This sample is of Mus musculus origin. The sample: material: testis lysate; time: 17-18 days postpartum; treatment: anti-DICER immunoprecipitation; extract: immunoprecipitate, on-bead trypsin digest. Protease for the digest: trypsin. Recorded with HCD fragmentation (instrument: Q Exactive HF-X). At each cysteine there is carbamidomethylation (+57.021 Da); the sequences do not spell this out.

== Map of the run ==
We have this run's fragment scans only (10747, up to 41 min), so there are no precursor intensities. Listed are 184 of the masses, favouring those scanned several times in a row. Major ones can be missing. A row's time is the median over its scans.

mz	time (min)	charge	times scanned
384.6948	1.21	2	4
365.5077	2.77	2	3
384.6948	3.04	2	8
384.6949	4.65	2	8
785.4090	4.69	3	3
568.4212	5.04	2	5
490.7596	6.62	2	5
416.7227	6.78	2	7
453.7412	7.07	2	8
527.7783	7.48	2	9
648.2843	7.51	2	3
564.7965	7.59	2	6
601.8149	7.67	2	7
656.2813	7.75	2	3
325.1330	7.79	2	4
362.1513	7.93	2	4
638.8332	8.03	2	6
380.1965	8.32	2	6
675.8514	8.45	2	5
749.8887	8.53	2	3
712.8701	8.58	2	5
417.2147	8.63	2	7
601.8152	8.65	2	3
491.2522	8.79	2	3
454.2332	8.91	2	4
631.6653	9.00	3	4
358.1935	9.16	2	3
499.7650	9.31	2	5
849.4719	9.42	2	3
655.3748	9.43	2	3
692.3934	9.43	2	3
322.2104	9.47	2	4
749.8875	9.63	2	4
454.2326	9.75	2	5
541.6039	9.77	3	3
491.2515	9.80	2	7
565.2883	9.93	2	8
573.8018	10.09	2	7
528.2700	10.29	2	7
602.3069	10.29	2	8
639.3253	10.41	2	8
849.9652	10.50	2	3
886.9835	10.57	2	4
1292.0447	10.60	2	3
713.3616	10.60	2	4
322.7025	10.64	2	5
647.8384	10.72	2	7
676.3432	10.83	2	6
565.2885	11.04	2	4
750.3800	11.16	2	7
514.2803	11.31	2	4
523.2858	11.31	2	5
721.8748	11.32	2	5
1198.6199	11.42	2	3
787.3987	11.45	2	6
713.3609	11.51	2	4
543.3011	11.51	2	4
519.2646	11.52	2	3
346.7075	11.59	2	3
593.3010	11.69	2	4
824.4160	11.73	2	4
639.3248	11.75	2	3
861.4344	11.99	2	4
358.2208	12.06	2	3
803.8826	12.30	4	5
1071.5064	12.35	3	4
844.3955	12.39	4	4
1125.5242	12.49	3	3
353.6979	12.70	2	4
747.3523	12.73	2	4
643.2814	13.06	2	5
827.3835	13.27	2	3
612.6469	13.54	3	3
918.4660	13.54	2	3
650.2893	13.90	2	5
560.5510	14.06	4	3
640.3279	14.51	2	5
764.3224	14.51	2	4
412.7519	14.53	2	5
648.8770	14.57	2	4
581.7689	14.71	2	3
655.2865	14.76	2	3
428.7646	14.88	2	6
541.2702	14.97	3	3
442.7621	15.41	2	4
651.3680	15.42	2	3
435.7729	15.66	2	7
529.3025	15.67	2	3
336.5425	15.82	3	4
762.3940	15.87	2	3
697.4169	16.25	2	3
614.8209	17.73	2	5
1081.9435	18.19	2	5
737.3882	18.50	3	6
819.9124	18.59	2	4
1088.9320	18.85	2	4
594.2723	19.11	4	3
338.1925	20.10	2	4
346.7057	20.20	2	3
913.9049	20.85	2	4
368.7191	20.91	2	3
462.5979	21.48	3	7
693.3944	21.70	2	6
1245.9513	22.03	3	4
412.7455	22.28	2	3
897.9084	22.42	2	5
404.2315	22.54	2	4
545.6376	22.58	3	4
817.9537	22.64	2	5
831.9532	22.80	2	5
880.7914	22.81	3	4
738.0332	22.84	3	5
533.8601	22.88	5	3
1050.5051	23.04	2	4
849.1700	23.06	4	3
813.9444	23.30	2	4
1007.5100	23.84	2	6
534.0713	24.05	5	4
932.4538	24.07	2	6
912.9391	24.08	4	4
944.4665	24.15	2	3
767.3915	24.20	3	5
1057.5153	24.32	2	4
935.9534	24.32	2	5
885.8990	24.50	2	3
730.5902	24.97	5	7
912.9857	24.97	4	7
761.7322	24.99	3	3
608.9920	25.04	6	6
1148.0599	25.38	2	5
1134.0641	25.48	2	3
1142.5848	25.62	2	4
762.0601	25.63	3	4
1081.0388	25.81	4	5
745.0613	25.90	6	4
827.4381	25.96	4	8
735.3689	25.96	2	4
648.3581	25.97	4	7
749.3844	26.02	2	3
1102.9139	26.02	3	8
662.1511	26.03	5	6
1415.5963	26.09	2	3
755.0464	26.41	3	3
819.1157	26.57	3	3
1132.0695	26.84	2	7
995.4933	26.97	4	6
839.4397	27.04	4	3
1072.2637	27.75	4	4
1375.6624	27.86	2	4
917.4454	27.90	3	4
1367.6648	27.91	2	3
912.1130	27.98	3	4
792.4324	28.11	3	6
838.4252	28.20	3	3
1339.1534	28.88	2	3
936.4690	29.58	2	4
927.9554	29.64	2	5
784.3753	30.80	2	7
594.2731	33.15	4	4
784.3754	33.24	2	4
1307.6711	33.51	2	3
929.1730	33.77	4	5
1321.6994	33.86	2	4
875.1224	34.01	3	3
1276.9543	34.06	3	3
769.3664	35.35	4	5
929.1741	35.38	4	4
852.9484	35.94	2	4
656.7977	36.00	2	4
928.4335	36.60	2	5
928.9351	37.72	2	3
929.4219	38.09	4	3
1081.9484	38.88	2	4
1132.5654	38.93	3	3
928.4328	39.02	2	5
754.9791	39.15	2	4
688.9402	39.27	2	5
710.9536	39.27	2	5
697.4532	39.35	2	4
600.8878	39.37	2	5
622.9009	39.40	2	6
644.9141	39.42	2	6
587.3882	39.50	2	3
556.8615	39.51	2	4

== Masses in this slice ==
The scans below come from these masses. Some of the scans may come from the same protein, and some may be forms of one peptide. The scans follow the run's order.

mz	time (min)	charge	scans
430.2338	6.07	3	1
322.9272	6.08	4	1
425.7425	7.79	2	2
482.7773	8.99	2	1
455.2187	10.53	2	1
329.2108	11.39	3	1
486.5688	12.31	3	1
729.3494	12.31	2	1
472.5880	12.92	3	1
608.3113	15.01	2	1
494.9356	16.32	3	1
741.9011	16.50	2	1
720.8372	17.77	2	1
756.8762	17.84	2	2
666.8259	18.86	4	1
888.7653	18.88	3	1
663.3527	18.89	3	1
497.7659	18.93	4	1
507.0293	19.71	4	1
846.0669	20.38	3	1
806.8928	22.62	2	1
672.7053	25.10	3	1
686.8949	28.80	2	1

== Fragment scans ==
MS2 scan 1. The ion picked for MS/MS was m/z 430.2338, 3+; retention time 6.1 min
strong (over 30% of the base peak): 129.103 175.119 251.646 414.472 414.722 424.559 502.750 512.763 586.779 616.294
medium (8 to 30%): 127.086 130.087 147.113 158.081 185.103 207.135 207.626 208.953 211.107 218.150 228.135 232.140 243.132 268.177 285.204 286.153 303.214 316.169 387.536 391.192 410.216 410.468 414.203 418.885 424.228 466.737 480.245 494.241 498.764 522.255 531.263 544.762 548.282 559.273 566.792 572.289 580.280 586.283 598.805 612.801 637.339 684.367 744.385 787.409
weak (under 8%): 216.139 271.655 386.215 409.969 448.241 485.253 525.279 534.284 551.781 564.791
Ranked matches:
#1 KRPFEENRGR (confidence 99%)
Fragment matches: 175.119 [y1], 232.140 [y2], 243.132 [y4-NH3++], 251.646 [y4++], 268.177 [b2-NH3], 285.204 [b2], 316.169 [y5++], 387.536 [y9+++], 424.228 [precursor-H2O+++], 424.559 [precursor-NH3+++], 494.241 [y8-NH3++], 502.750 [y8++], 572.289 [y9-NH3++], 787.409 [b6]

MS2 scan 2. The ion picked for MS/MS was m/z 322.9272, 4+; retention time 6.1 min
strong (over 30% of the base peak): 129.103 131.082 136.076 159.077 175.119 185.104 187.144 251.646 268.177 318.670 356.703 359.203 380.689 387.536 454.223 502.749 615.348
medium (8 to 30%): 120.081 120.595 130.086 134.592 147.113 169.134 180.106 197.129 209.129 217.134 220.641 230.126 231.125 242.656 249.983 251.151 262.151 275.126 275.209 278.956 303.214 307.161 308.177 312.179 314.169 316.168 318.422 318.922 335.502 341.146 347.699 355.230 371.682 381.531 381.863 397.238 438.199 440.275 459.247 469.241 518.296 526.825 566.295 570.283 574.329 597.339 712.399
The same neutral mass as scan 1, at another charge and at about the same time. Shared peaks include that scan's y1, y4++, y5++, y8++ and y9+++.
Ranked matches:
#1 KRPFEENRGR (confidence 99%)
Fragment matches: 120.081 [imm(F)], 130.086 [y3+++], 134.592 [b2-NH3++], 175.119 [y1], 251.646 [y4++], 268.177 [b2-NH3], 307.161 [y5-H2O++], 316.168 [y5++], 318.422 [precursor-H2O++++], 318.670 [precursor-NH3++++], 318.922 [precursor-NH3++++ iso1], 335.502 [y8+++], 371.682 [y6-H2O++], 380.689 [y6++], 387.536 [y9+++], 454.223 [y7++], 502.749 [y8++]

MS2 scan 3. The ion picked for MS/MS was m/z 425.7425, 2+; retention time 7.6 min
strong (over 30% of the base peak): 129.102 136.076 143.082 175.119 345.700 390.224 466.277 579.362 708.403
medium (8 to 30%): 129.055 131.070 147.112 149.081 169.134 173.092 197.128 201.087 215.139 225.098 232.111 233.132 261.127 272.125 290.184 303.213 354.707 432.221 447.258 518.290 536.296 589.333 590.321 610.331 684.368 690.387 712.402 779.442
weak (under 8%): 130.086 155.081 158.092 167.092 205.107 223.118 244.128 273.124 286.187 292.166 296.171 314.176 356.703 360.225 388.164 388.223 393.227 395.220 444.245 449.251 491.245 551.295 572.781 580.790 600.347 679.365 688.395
Ranked matches:
#1 AAELYKR (confidence 99%)
Fragment matches: 136.076 [imm(Y)], 143.082 [b2], 158.092 [y1-NH3], 173.092 [internal-AE-CO], 175.119 [y1], 201.087 [internal-AE], 244.128 [a3], 272.125 [b3], 286.187 [y2-NH3], 290.184 [y4++], 292.166 [internal-YK], 303.213 [y2], 345.700 [y5-H2O++], 354.707 [y5++], 390.224 [y6++], 449.251 [y3-NH3], 466.277 [y3], 579.362 [y4], 690.387 [y5-H2O], 708.403 [y5], 779.442 [y6]

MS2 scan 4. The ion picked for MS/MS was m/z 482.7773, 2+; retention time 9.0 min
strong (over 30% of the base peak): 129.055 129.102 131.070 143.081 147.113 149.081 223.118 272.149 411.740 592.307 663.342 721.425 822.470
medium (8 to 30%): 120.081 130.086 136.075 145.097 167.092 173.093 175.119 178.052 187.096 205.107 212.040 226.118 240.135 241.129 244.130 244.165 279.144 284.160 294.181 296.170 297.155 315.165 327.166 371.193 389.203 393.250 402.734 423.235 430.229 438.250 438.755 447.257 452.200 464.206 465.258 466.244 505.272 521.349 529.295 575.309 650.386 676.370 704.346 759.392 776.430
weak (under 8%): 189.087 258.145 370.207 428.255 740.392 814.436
Ranked matches:
#1 KDIFKADK (confidence 85%)
Fragment matches: 120.081 [imm(F)], 129.102 [y1-H2O], 130.086 [y1-NH3], 147.113 [y1], 226.118 [b2-H2O], 244.130 [b2], 315.165 [y3-H2O], 721.425 [y6]

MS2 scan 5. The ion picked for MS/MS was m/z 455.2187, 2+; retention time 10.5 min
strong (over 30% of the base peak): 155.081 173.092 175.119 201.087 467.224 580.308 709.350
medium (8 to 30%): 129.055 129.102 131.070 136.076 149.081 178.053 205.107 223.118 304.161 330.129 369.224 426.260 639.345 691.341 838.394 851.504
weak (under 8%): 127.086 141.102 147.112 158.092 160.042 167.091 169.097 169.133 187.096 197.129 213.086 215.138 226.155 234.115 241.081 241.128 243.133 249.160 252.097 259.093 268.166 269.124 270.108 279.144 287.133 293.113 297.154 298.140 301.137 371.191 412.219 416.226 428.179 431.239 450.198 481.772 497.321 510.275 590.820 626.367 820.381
Ranked matches:
#1 AEELYER (confidence 99%)
Fragment matches: 136.076 [imm(Y)], 158.092 [y1-NH3], 173.092 [a2], 175.119 [y1], 201.087 [b2], 215.138 [internal-EL-CO], 241.081 [internal-EE-H2O], 243.133 [internal-EL], 259.093 [internal-EE], 287.133 [y2-NH3], 293.113 [internal-YE], 304.161 [y2], 330.129 [b3], 450.198 [y3-NH3], 467.224 [y3], 580.308 [y4], 691.341 [y5-H2O], 709.350 [y5], 820.381 [y6-H2O], 838.394 [y6]

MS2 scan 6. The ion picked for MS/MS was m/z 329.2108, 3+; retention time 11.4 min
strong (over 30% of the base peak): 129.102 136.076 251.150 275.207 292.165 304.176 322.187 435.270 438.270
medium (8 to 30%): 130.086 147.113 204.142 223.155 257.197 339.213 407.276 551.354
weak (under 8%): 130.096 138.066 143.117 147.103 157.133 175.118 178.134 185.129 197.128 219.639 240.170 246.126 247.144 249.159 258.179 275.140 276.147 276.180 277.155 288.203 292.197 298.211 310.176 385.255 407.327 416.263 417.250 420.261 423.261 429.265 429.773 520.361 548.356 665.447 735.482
Ranked matches:
#1 HLAILYKK (confidence 99%)
Fragment matches: 129.102 [y1-H2O], 130.086 [y1-NH3], 136.076 [imm(Y)], 147.113 [y1], 157.133 [internal-LA-CO], 185.129 [internal-LA], 219.639 [y3++], 223.155 [a2], 249.159 [internal-LY-CO], 251.150 [b2], 257.197 [y2-H2O], 258.179 [y2-NH3], 275.207 [y2], 276.180 [y4++], 277.155 [internal-LY], 292.165 [internal-YK], 298.211 [internal-LAI], 304.176 [b3-H2O], 322.187 [b3], 407.276 [a4], 420.261 [b7++], 435.270 [b4], 438.270 [y3], 520.361 [a5], 548.356 [b5], 551.354 [y4]

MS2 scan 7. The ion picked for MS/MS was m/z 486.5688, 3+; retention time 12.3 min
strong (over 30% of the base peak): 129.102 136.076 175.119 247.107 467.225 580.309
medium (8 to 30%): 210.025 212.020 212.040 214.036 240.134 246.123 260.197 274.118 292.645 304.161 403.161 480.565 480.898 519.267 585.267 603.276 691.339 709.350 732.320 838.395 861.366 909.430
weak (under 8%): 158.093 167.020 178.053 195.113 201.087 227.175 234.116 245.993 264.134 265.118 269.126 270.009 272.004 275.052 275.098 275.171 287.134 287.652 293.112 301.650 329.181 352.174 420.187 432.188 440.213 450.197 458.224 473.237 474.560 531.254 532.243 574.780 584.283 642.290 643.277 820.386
Against scan 5, the neutral mass is about 548.26 Da heavier. Recurring here: that scan's y1, y2, y3, y4, y5 and y6.
Ranked matches:
#1 QYEKAEELYER (confidence 99%)
Fragment matches: 136.076 [imm(Y)], 158.093 [y1-NH3], 175.119 [y1], 201.087 [internal-AE], 234.116 [y3++], 264.134 [a2], 265.118 [internal-YE-CO], 274.118 [b2-H2O], 287.134 [y2-NH3], 293.112 [internal-YE], 301.650 [b5-H2O++], 304.161 [y2], 329.181 [internal-EKA], 403.161 [b3-H2O], 450.197 [y3-NH3], 458.224 [internal-EKAE], 467.225 [y3], 480.565 [precursor-H2O+++], 480.898 [precursor-H2O+++ iso1], 519.267 [y8++], 531.254 [b4-H2O], 532.243 [b4-NH3], 574.780 [y9-H2O++], 580.309 [y4], 603.276 [b5-NH3], 642.290 [b10++], 691.339 [y5-H2O], 709.350 [y5], 732.320 [b6-NH3], 820.386 [y6-H2O], 838.395 [y6], 861.366 [b7-NH3], 909.430 [y7]

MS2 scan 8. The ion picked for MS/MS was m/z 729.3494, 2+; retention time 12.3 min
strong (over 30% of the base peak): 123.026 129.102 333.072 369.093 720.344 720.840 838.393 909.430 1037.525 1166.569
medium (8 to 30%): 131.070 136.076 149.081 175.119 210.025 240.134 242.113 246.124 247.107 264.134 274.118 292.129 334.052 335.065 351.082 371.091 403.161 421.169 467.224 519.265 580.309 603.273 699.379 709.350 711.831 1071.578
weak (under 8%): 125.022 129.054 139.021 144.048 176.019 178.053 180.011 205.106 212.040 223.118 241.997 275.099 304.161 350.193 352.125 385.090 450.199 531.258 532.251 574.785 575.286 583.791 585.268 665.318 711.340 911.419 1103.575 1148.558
Same neutral mass as scan 7, in a different charge state and at about the same time. Recurring here: scan 7's y1, y2, y3, y4, y5, y6, y7 and y8++.
Ranked matches:
#1 QYEKAEELYER (confidence 99%)
Fragment matches: 136.076 [imm(Y)], 175.119 [y1], 264.134 [a2], 274.118 [b2-H2O], 275.099 [b2-NH3], 292.129 [b2], 304.161 [y2], 403.161 [b3-H2O], 421.169 [b3], 450.199 [y3-NH3], 467.224 [y3], 519.265 [y8++], 531.258 [b4-H2O], 574.785 [y9-H2O++], 575.286 [y9-H2O++ iso1], 580.309 [y4], 583.791 [y9++], 603.273 [b5-NH3], 665.318 [y10++], 709.350 [y5], 720.344 [precursor-H2O++], 720.840 [precursor-NH3++], 838.393 [y6], 909.430 [y7], 1037.525 [y8], 1148.558 [y9-H2O], 1166.569 [y9]

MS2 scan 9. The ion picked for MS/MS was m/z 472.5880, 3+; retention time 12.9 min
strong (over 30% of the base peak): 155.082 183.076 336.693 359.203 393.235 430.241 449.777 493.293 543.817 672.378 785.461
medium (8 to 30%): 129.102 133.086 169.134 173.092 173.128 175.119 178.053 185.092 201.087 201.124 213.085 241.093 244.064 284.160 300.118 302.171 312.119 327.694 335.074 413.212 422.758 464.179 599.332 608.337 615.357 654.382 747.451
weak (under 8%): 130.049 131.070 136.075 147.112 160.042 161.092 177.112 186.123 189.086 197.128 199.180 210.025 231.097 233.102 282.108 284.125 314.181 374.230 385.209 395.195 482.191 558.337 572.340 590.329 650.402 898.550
Ranked matches:
#1 EAETSLLGGKAPSR (confidence 99%)
Fragment matches: 161.092 [internal-TS-CO], 173.092 [a2], 173.128 [internal-SL-CO], 175.119 [y1], 183.076 [b2-H2O], 185.092 [internal-PS], 186.123 [internal-GK], 189.086 [internal-TS], 201.087 [b2], 201.124 [internal-SL], 213.085 [internal-ET-H2O], 231.097 [internal-ET], 284.160 [internal-TSL-H2O], 302.171 [internal-TSL], 312.119 [b3-H2O], 314.181 [internal-GGKA], 336.693 [y7++], 359.203 [y3], 393.235 [y8++], 413.212 [y4-NH3], 430.241 [y4], 449.777 [y9++], 493.293 [y10++], 543.817 [y11++], 558.337 [y5], 599.332 [y12-H2O++], 608.337 [y12++], 615.357 [y6], 672.378 [y7], 785.461 [y8], 898.550 [y9]

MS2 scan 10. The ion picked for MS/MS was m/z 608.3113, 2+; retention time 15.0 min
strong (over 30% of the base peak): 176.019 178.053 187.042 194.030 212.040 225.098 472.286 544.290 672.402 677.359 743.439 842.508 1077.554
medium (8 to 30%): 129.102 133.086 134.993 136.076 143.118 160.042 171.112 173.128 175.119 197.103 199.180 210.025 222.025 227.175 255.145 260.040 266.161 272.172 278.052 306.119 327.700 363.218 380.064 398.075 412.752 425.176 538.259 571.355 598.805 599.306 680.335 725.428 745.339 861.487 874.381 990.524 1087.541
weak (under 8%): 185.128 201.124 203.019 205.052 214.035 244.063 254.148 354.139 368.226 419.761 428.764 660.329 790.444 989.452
Ranked matches:
#1 HSEALPLYER picked at isotope +1 (confidence 99%)
Fragment matches: 136.076 [imm(Y)], 175.119 [y1], 197.103 [a2], 225.098 [b2], 354.139 [b3], 425.176 [b4], 538.259 [b5], 598.805 [precursor-H2O++], 599.306 [precursor-H2O++ iso1], 660.329 [y5-NH3], 677.359 [y5], 790.444 [y6], 861.487 [y7], 990.524 [y8], 1077.554 [y9]

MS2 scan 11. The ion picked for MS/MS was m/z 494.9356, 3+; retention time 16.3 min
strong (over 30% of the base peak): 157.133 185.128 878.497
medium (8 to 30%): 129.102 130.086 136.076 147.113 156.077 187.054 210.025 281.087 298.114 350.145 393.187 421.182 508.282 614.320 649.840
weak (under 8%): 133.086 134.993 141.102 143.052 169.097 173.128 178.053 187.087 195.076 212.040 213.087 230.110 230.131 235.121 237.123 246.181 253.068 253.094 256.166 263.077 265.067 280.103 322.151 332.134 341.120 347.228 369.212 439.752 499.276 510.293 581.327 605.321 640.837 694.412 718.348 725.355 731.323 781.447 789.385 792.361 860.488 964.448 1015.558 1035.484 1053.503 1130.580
Ranked matches:
#1 ALAPDHPSLAYTVK (confidence 99%)
Fragment matches: 129.102 [y1-H2O], 130.086 [y1-NH3], 136.076 [imm(Y)], 141.102 [internal-AP-CO], 147.113 [y1], 157.133 [a2], 169.097 [internal-AP], 185.128 [b2], 213.087 [internal-PD], 246.181 [y2], 253.094 [internal-DH], 256.166 [b3], 322.151 [internal-HPS], 347.228 [y3], 350.145 [internal-PDH], 369.212 [internal-PSLA], 421.182 [internal-APDH], 439.752 [y8++], 499.276 [y9-H2O++], 508.282 [y9++], 510.293 [y4], 581.327 [y5], 605.321 [y11-H2O++], 614.320 [y11++], 640.837 [y12-H2O++], 649.840 [y12++], 694.412 [y6], 781.447 [y7], 789.385 [b8], 860.488 [y8-H2O], 878.497 [y8], 1015.558 [y9], 1130.580 [y10]

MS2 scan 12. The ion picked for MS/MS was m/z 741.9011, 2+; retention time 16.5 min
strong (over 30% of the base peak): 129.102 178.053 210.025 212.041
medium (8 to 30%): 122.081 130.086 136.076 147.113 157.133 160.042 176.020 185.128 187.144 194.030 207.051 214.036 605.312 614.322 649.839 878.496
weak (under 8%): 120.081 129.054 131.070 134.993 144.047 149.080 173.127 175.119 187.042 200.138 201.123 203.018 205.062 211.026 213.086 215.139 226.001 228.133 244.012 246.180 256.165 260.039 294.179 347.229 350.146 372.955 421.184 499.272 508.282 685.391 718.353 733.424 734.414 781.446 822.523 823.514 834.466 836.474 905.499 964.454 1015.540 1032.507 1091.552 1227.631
The same neutral mass as scan 11, in a different charge state and at about the same time. Shared peaks include scan 11's y1, y2, y3, y7, y8, y9++, y11++ and y12++.
Ranked matches:
#1 ALAPDHPSLAYTVK (confidence 99%)
Fragment matches: 129.102 [y1-H2O], 130.086 [y1-NH3], 136.076 [imm(Y)], 147.113 [y1], 157.133 [a2], 185.128 [b2], 246.180 [y2], 256.165 [b3], 347.229 [y3], 350.146 [internal-PDH], 421.184 [internal-APDH], 499.272 [y9-H2O++], 508.282 [y9++], 614.322 [y11++], 649.839 [y12++], 781.446 [y7], 878.496 [y8], 1227.631 [y11]

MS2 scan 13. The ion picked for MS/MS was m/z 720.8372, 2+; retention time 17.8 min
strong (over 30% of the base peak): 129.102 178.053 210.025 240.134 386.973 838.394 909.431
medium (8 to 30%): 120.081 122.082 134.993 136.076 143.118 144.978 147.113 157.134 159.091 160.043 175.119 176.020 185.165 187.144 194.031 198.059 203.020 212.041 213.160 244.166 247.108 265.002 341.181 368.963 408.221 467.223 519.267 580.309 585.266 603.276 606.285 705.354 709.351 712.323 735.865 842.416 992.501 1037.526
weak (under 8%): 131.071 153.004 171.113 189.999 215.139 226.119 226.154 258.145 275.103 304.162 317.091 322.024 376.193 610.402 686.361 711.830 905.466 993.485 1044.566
Against scan 8, the neutral mass is about 17.02 Da lighter. Shared peaks include that scan's y2, y3, y4, y5, y6, y7, y8 and y8++. Shifted by that mass: that scan's b2 to 275.103.
Ranked matches:
#1 (pyro)-QYEKAEELYER (confidence 99%)
Fragment matches: 136.076 [imm(Y)], 175.119 [y1], 247.108 [a2], 275.103 [b2], 304.162 [y2], 467.223 [y3], 519.267 [y8++], 580.309 [y4], 585.266 [b5-H2O], 603.276 [b5], 709.351 [y5], 711.830 [precursor-H2O++], 712.323 [precursor-NH3++], 838.394 [y6], 909.431 [y7], 1037.526 [y8]

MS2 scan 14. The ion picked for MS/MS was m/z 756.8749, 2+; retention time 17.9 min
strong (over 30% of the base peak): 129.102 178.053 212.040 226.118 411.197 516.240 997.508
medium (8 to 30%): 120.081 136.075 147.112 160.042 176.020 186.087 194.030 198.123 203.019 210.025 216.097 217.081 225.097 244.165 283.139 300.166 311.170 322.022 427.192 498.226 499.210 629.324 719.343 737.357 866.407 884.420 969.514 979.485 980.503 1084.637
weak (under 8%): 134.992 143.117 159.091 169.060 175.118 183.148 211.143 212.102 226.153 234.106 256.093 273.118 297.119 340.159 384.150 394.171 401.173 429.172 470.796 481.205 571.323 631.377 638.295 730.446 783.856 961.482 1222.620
Ranked matches:
#1 TTHSPNVFLPQGQS (confidence 99%)
Fragment matches: 120.081 [imm(F)], 216.097 [y2-H2O], 217.081 [y2-NH3], 234.106 [y2], 273.118 [y3-H2O], 283.139 [internal-PQG], 311.170 [internal-PNV], 340.159 [b3], 401.173 [y4-H2O], 411.197 [internal-PQGQ], 427.192 [b4], 498.226 [y5-H2O], 499.210 [y5-NH3], 516.240 [y5], 571.323 [internal-PNVFL], 629.324 [y6], 638.295 [b6], 719.343 [b7-H2O], 737.357 [b7], 866.407 [b8-H2O], 884.420 [b8], 969.514 [a9], 997.508 [b9], 1222.620 [b11]

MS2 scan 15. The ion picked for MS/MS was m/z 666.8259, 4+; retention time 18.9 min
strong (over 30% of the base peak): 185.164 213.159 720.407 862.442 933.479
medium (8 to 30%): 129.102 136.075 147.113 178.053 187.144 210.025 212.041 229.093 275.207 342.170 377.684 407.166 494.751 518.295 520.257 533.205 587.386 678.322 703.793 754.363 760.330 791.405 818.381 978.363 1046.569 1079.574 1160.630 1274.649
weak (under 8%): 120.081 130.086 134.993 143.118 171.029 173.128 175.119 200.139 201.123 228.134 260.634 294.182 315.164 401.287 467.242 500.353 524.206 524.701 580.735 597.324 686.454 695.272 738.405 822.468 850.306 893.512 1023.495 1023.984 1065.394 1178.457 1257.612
Ranked matches:
#1 VLGPDHPDCAQSLNNLAALCNEKK (confidence 99%)
Fragment matches: 129.102 [y1-H2O], 130.086 [y1-NH3], 147.113 [y1], 173.128 [internal-SL-CO], 185.164 [a2], 200.139 [internal-LN-CO], 201.123 [internal-SL], 213.159 [b2], 228.134 [internal-LN], 229.093 [internal-NN], 275.207 [y2], 315.164 [internal-SLN], 407.166 [internal-GPDH], 467.242 [y8++], 518.295 [y4], 678.322 [y5], 791.405 [y6], 862.442 [y7], 933.479 [y8], 1023.495 [y18++], 1046.569 [y9], 1257.612 [y11-NH3], 1274.649 [y11]

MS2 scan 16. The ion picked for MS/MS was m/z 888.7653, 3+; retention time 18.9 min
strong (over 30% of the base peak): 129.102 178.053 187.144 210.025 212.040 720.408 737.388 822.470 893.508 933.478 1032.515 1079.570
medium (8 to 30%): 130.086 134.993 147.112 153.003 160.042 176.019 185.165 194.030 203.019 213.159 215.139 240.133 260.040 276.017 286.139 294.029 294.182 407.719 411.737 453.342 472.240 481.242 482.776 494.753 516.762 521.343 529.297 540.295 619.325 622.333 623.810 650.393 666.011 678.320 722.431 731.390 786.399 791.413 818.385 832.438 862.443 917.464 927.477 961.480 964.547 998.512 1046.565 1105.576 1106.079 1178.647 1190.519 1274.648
The same neutral mass as scan 15, in a different charge state and at about the same time. Shared peaks include scan 15's b2, y1, y5, y6, y7, y8, y9 and y11.
Ranked matches:
#1 VLGPDHPDCAQSLNNLAALCNEKK (confidence 90%)
Fragment matches: 129.102 [y1-H2O], 130.086 [y1-NH3], 147.112 [y1], 185.165 [a2], 213.159 [b2], 619.325 [b6], 678.320 [y5], 791.413 [y6], 862.443 [y7], 933.478 [y8], 1046.565 [y9], 1190.519 [b11], 1274.648 [y11]

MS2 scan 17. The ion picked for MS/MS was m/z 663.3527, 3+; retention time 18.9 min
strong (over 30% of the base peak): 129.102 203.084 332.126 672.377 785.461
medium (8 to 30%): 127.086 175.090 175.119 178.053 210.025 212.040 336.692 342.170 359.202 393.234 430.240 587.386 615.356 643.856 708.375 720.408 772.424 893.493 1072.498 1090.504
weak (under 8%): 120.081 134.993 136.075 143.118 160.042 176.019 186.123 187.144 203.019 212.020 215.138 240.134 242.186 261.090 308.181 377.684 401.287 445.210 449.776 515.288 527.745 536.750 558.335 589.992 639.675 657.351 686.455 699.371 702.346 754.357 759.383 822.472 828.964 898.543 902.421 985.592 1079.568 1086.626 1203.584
Compared with scan 9, the neutral mass is about 572.29 Da heavier. The peaks in common include that scan's y5, y6, y7, y7++, y8, y8++, y9 and y9++.
Ranked matches:
#1 AMEIKEAETSLLGGKAPSR (confidence 99%)
Fragment matches: 175.090 [a2], 175.119 [y1], 186.123 [internal-GK], 203.084 [b2], 242.186 [internal-IK], 261.090 [internal-ME], 308.181 [y6++], 332.126 [b3], 336.692 [y7++], 359.202 [y3], 393.234 [y8++], 430.240 [y4], 445.210 [b4], 449.776 [y9++], 536.750 [b10-H2O++], 558.335 [y5], 615.356 [y6], 639.675 [y18+++], 643.856 [y13++], 657.351 [precursor-H2O+++], 672.377 [y7], 699.371 [y14-H2O++], 702.346 [b6], 708.375 [y14++], 772.424 [y15++], 785.461 [y8], 828.964 [y16++], 893.493 [y17++], 898.543 [y9], 902.421 [b8], 1072.498 [b10-H2O], 1086.626 [y11], 1090.504 [b10], 1203.584 [b11]

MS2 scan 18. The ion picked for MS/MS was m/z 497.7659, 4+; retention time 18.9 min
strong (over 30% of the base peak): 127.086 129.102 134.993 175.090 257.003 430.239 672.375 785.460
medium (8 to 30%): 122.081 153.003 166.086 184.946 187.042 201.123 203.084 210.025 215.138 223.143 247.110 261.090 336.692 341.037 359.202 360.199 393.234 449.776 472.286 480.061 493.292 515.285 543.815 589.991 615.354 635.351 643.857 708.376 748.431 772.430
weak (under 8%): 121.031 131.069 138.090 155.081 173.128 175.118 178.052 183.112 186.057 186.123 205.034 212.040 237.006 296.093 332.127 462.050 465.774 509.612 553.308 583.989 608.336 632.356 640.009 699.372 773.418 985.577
The same neutral mass as scan 17, at another charge and at about the same time. Shared peaks include that scan's y7, y7++, y8, y8++, y9++, y13++, y14++ and y15++.
Ranked matches:
#1 AMEIKEAETSLLGGKAPSR (confidence 99%)
Fragment matches: 173.128 [internal-SL-CO], 175.090 [a2], 175.118 [y1], 183.112 [internal-SL-H2O], 186.123 [internal-GK], 201.123 [internal-SL], 203.084 [b2], 261.090 [internal-ME], 332.127 [b3], 336.692 [y7++], 359.202 [y3], 393.234 [y8++], 430.239 [y4], 449.776 [y9++], 493.292 [y10++], 515.285 [y15+++], 543.815 [y11++], 608.336 [y12++], 615.354 [y6], 643.857 [y13++], 672.375 [y7], 699.372 [y14-H2O++], 708.376 [y14++], 772.430 [y15++], 785.460 [y8], 985.577 [y10]

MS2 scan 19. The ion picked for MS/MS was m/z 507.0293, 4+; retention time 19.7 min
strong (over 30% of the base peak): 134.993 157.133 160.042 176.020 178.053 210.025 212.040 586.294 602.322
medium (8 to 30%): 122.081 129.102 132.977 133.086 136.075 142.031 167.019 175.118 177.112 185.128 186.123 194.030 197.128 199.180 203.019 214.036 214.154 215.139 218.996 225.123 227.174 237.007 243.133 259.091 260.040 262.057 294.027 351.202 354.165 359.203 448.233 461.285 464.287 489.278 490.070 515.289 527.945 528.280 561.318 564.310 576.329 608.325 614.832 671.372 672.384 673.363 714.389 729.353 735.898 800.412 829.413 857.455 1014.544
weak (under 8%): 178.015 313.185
Ranked matches:
#1 ALQLEELTLGKDKPENAR (confidence 99%)
Fragment matches: 157.133 [a2], 175.118 [y1], 185.128 [b2], 313.185 [b3], 564.310 [y10++], 586.294 [y5], 614.832 [y11++], 671.372 [y12++], 714.389 [y6], 735.898 [y13++], 800.412 [y14++], 829.413 [y7]

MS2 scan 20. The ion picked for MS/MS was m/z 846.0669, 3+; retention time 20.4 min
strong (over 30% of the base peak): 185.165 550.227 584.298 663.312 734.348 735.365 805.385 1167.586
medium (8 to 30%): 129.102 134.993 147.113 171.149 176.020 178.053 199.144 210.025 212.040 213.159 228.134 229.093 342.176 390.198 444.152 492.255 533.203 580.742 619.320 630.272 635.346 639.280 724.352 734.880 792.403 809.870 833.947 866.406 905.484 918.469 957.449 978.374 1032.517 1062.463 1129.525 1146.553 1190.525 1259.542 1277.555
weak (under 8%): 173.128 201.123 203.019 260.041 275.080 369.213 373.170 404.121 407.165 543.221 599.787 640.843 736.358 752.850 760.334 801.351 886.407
Compared with scan 16, the neutral mass is about 128.10 Da lighter. Recurring here: that scan's b2, b6, b11 and y1. Moved by the same mass: scan 16's y5 to 550.227 (y4 here), y6 to 663.312 (y5 here), y7 to 734.348 (y6 here), y8 to 805.385 (y7 here), y9 to 918.469 (y8 here).
Ranked matches:
#1 VLGPDHPDCAQSLNNLAALCNEK (confidence 99%)
Fragment matches: 129.102 [y1-H2O], 147.113 [y1], 173.128 [internal-SL-CO], 185.165 [a2], 201.123 [internal-SL], 213.159 [b2], 228.134 [internal-LN], 229.093 [internal-NN], 275.080 [internal-CN], 342.176 [internal-LNN], 373.170 [y3-NH3], 390.198 [y3], 404.121 [internal-CNE], 407.165 [internal-GPDH], 444.152 [internal-PDCA], 533.203 [y4-NH3], 550.227 [y4], 619.320 [b6], 630.272 [b12-H2O++], 639.280 [b12++], 663.312 [y5], 734.348 [y6], 752.850 [b14++], 801.351 [b15-NH3++], 805.385 [y7], 809.870 [b15++], 866.406 [b16++], 918.469 [y8], 1032.517 [y9], 1062.463 [b10], 1129.525 [y10-NH3], 1146.553 [y10], 1190.525 [b11], 1259.542 [b12-H2O], 1277.555 [b12]

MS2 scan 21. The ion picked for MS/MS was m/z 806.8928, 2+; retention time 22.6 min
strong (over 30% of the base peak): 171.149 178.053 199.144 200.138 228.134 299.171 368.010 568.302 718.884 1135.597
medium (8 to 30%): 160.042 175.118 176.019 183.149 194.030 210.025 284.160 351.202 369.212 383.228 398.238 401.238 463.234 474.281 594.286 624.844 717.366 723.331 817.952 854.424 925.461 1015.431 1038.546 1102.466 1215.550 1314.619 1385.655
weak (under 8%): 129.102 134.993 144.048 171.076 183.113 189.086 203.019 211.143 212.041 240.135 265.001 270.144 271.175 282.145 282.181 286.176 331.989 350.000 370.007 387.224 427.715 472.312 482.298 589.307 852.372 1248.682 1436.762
Ranked matches:
#1 NLAVLSYEEGNFEK (confidence 99%)
Fragment matches: 129.102 [y1-H2O], 200.138 [a2], 228.134 [b2], 271.175 [a3], 282.145 [b3-NH3], 299.171 [b3], 398.238 [b4], 594.286 [y5], 723.331 [y6], 852.372 [y7], 1015.431 [y8], 1102.466 [y9], 1215.550 [y10], 1314.619 [y11], 1385.655 [y12]

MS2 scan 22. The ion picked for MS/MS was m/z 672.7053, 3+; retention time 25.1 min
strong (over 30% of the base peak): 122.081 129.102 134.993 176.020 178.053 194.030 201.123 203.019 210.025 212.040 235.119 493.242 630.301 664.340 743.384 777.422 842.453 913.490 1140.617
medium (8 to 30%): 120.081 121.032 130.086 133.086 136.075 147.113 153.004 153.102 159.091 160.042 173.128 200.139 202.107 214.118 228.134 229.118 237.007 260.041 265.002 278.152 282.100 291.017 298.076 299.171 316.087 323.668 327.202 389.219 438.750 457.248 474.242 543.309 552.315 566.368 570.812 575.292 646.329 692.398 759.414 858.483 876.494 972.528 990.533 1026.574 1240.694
Ranked matches:
#1 HPSVATALVNLAVLHSQMK (confidence 99%)
Fragment matches: 129.102 [y1-H2O], 130.086 [y1-NH3], 147.113 [y1], 200.139 [internal-NL-CO], 202.107 [b4-H2O++], 214.118 [internal-VN], 228.134 [internal-NL], 235.119 [b2], 278.152 [y2], 299.171 [internal-NLA], 323.668 [b7-H2O++], 327.202 [internal-LVN], 389.219 [b8++], 438.750 [b9++], 457.248 [y8++], 474.242 [b5-H2O], 493.242 [y4], 543.309 [b11-H2O++], 552.315 [b11++], 570.812 [y10++], 575.292 [b6-H2O], 630.301 [y5], 646.329 [b7-H2O], 664.340 [b7], 743.384 [y6], 759.414 [b8-H2O], 777.422 [b8], 842.453 [y7], 858.483 [b9-H2O], 876.494 [b9], 913.490 [y8], 972.528 [b10-H2O], 990.533 [b10], 1026.574 [y9], 1140.617 [y10]

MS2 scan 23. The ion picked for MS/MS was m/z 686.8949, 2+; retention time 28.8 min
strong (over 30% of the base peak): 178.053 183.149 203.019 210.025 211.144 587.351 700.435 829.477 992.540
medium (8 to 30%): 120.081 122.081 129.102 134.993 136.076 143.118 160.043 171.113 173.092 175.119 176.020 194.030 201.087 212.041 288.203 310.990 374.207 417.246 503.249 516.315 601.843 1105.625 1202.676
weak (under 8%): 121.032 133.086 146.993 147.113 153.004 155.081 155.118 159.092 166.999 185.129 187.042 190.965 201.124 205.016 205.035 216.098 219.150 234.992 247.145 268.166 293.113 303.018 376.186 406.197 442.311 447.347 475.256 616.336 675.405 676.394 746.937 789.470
Ranked matches:
#1 AVPLYELAVEIR (confidence 99%)
Fragment matches: 136.076 [imm(Y)], 143.118 [a2], 171.113 [b2], 175.119 [y1], 268.166 [b3], 288.203 [y2], 374.207 [internal-PLY], 406.197 [internal-LYE], 417.246 [y3], 503.249 [internal-PLYE], 516.315 [y4], 587.351 [y5], 601.843 [y10++], 616.336 [internal-PLYEL], 700.435 [y6], 829.477 [y7], 992.540 [y8], 1105.625 [y9], 1202.676 [y10]

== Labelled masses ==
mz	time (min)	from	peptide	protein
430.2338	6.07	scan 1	KRPFEENRGR	Hnrnpul1
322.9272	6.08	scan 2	KRPFEENRGR	Hnrnpul1
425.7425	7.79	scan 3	AAELYKR	Nphp3
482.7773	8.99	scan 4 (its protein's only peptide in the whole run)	KDIFKADK	Igf2r (rests on one peptide)
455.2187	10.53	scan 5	AEELYER	Nphp3
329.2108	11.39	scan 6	HLAILYKK	Nphp3
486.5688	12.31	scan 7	QYEKAEELYER	Nphp3
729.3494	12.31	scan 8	QYEKAEELYER	Nphp3
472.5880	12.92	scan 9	EAETSLLGGKAPSR	Nphp3
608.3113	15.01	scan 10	HSEALPLYER picked at isotope +1	Nphp3
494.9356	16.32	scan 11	ALAPDHPSLAYTVK	Nphp3
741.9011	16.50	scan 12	ALAPDHPSLAYTVK	Nphp3
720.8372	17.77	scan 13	(pyro)-QYEKAEELYER	Nphp3
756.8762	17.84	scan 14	TTHSPNVFLPQGQS	Nphp3
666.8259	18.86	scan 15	VLGPDHPDCAQSLNNLAALCNEKK	Nphp3
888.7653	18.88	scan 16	VLGPDHPDCAQSLNNLAALCNEKK	Nphp3
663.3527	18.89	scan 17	AMEIKEAETSLLGGKAPSR	Nphp3
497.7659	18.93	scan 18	AMEIKEAETSLLGGKAPSR	Nphp3
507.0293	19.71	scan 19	ALQLEELTLGKDKPENAR	Nphp3
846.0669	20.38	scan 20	VLGPDHPDCAQSLNNLAALCNEK	Nphp3
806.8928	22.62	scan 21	NLAVLSYEEGNFEK	Nphp3
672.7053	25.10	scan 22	HPSVATALVNLAVLHSQMK	Nphp3
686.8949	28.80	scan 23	AVPLYELAVEIR	Nphp3

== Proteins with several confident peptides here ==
- Scans 3, 5, 6, 7, 8, 9, 10, 11, 12, 13, 14, 15, 16, 17, 18, 19, 20, 21, 22 and 23: 15 peptides of Nephrocystin-3 (Nphp3, Q7TNH6). These scans cover residues 1072-1089, 1121-1155, 1163-1184, 1191-1202, 1210-1228, 1230-1239, 1261-1300 and 1312-1325 of its 1325 residues.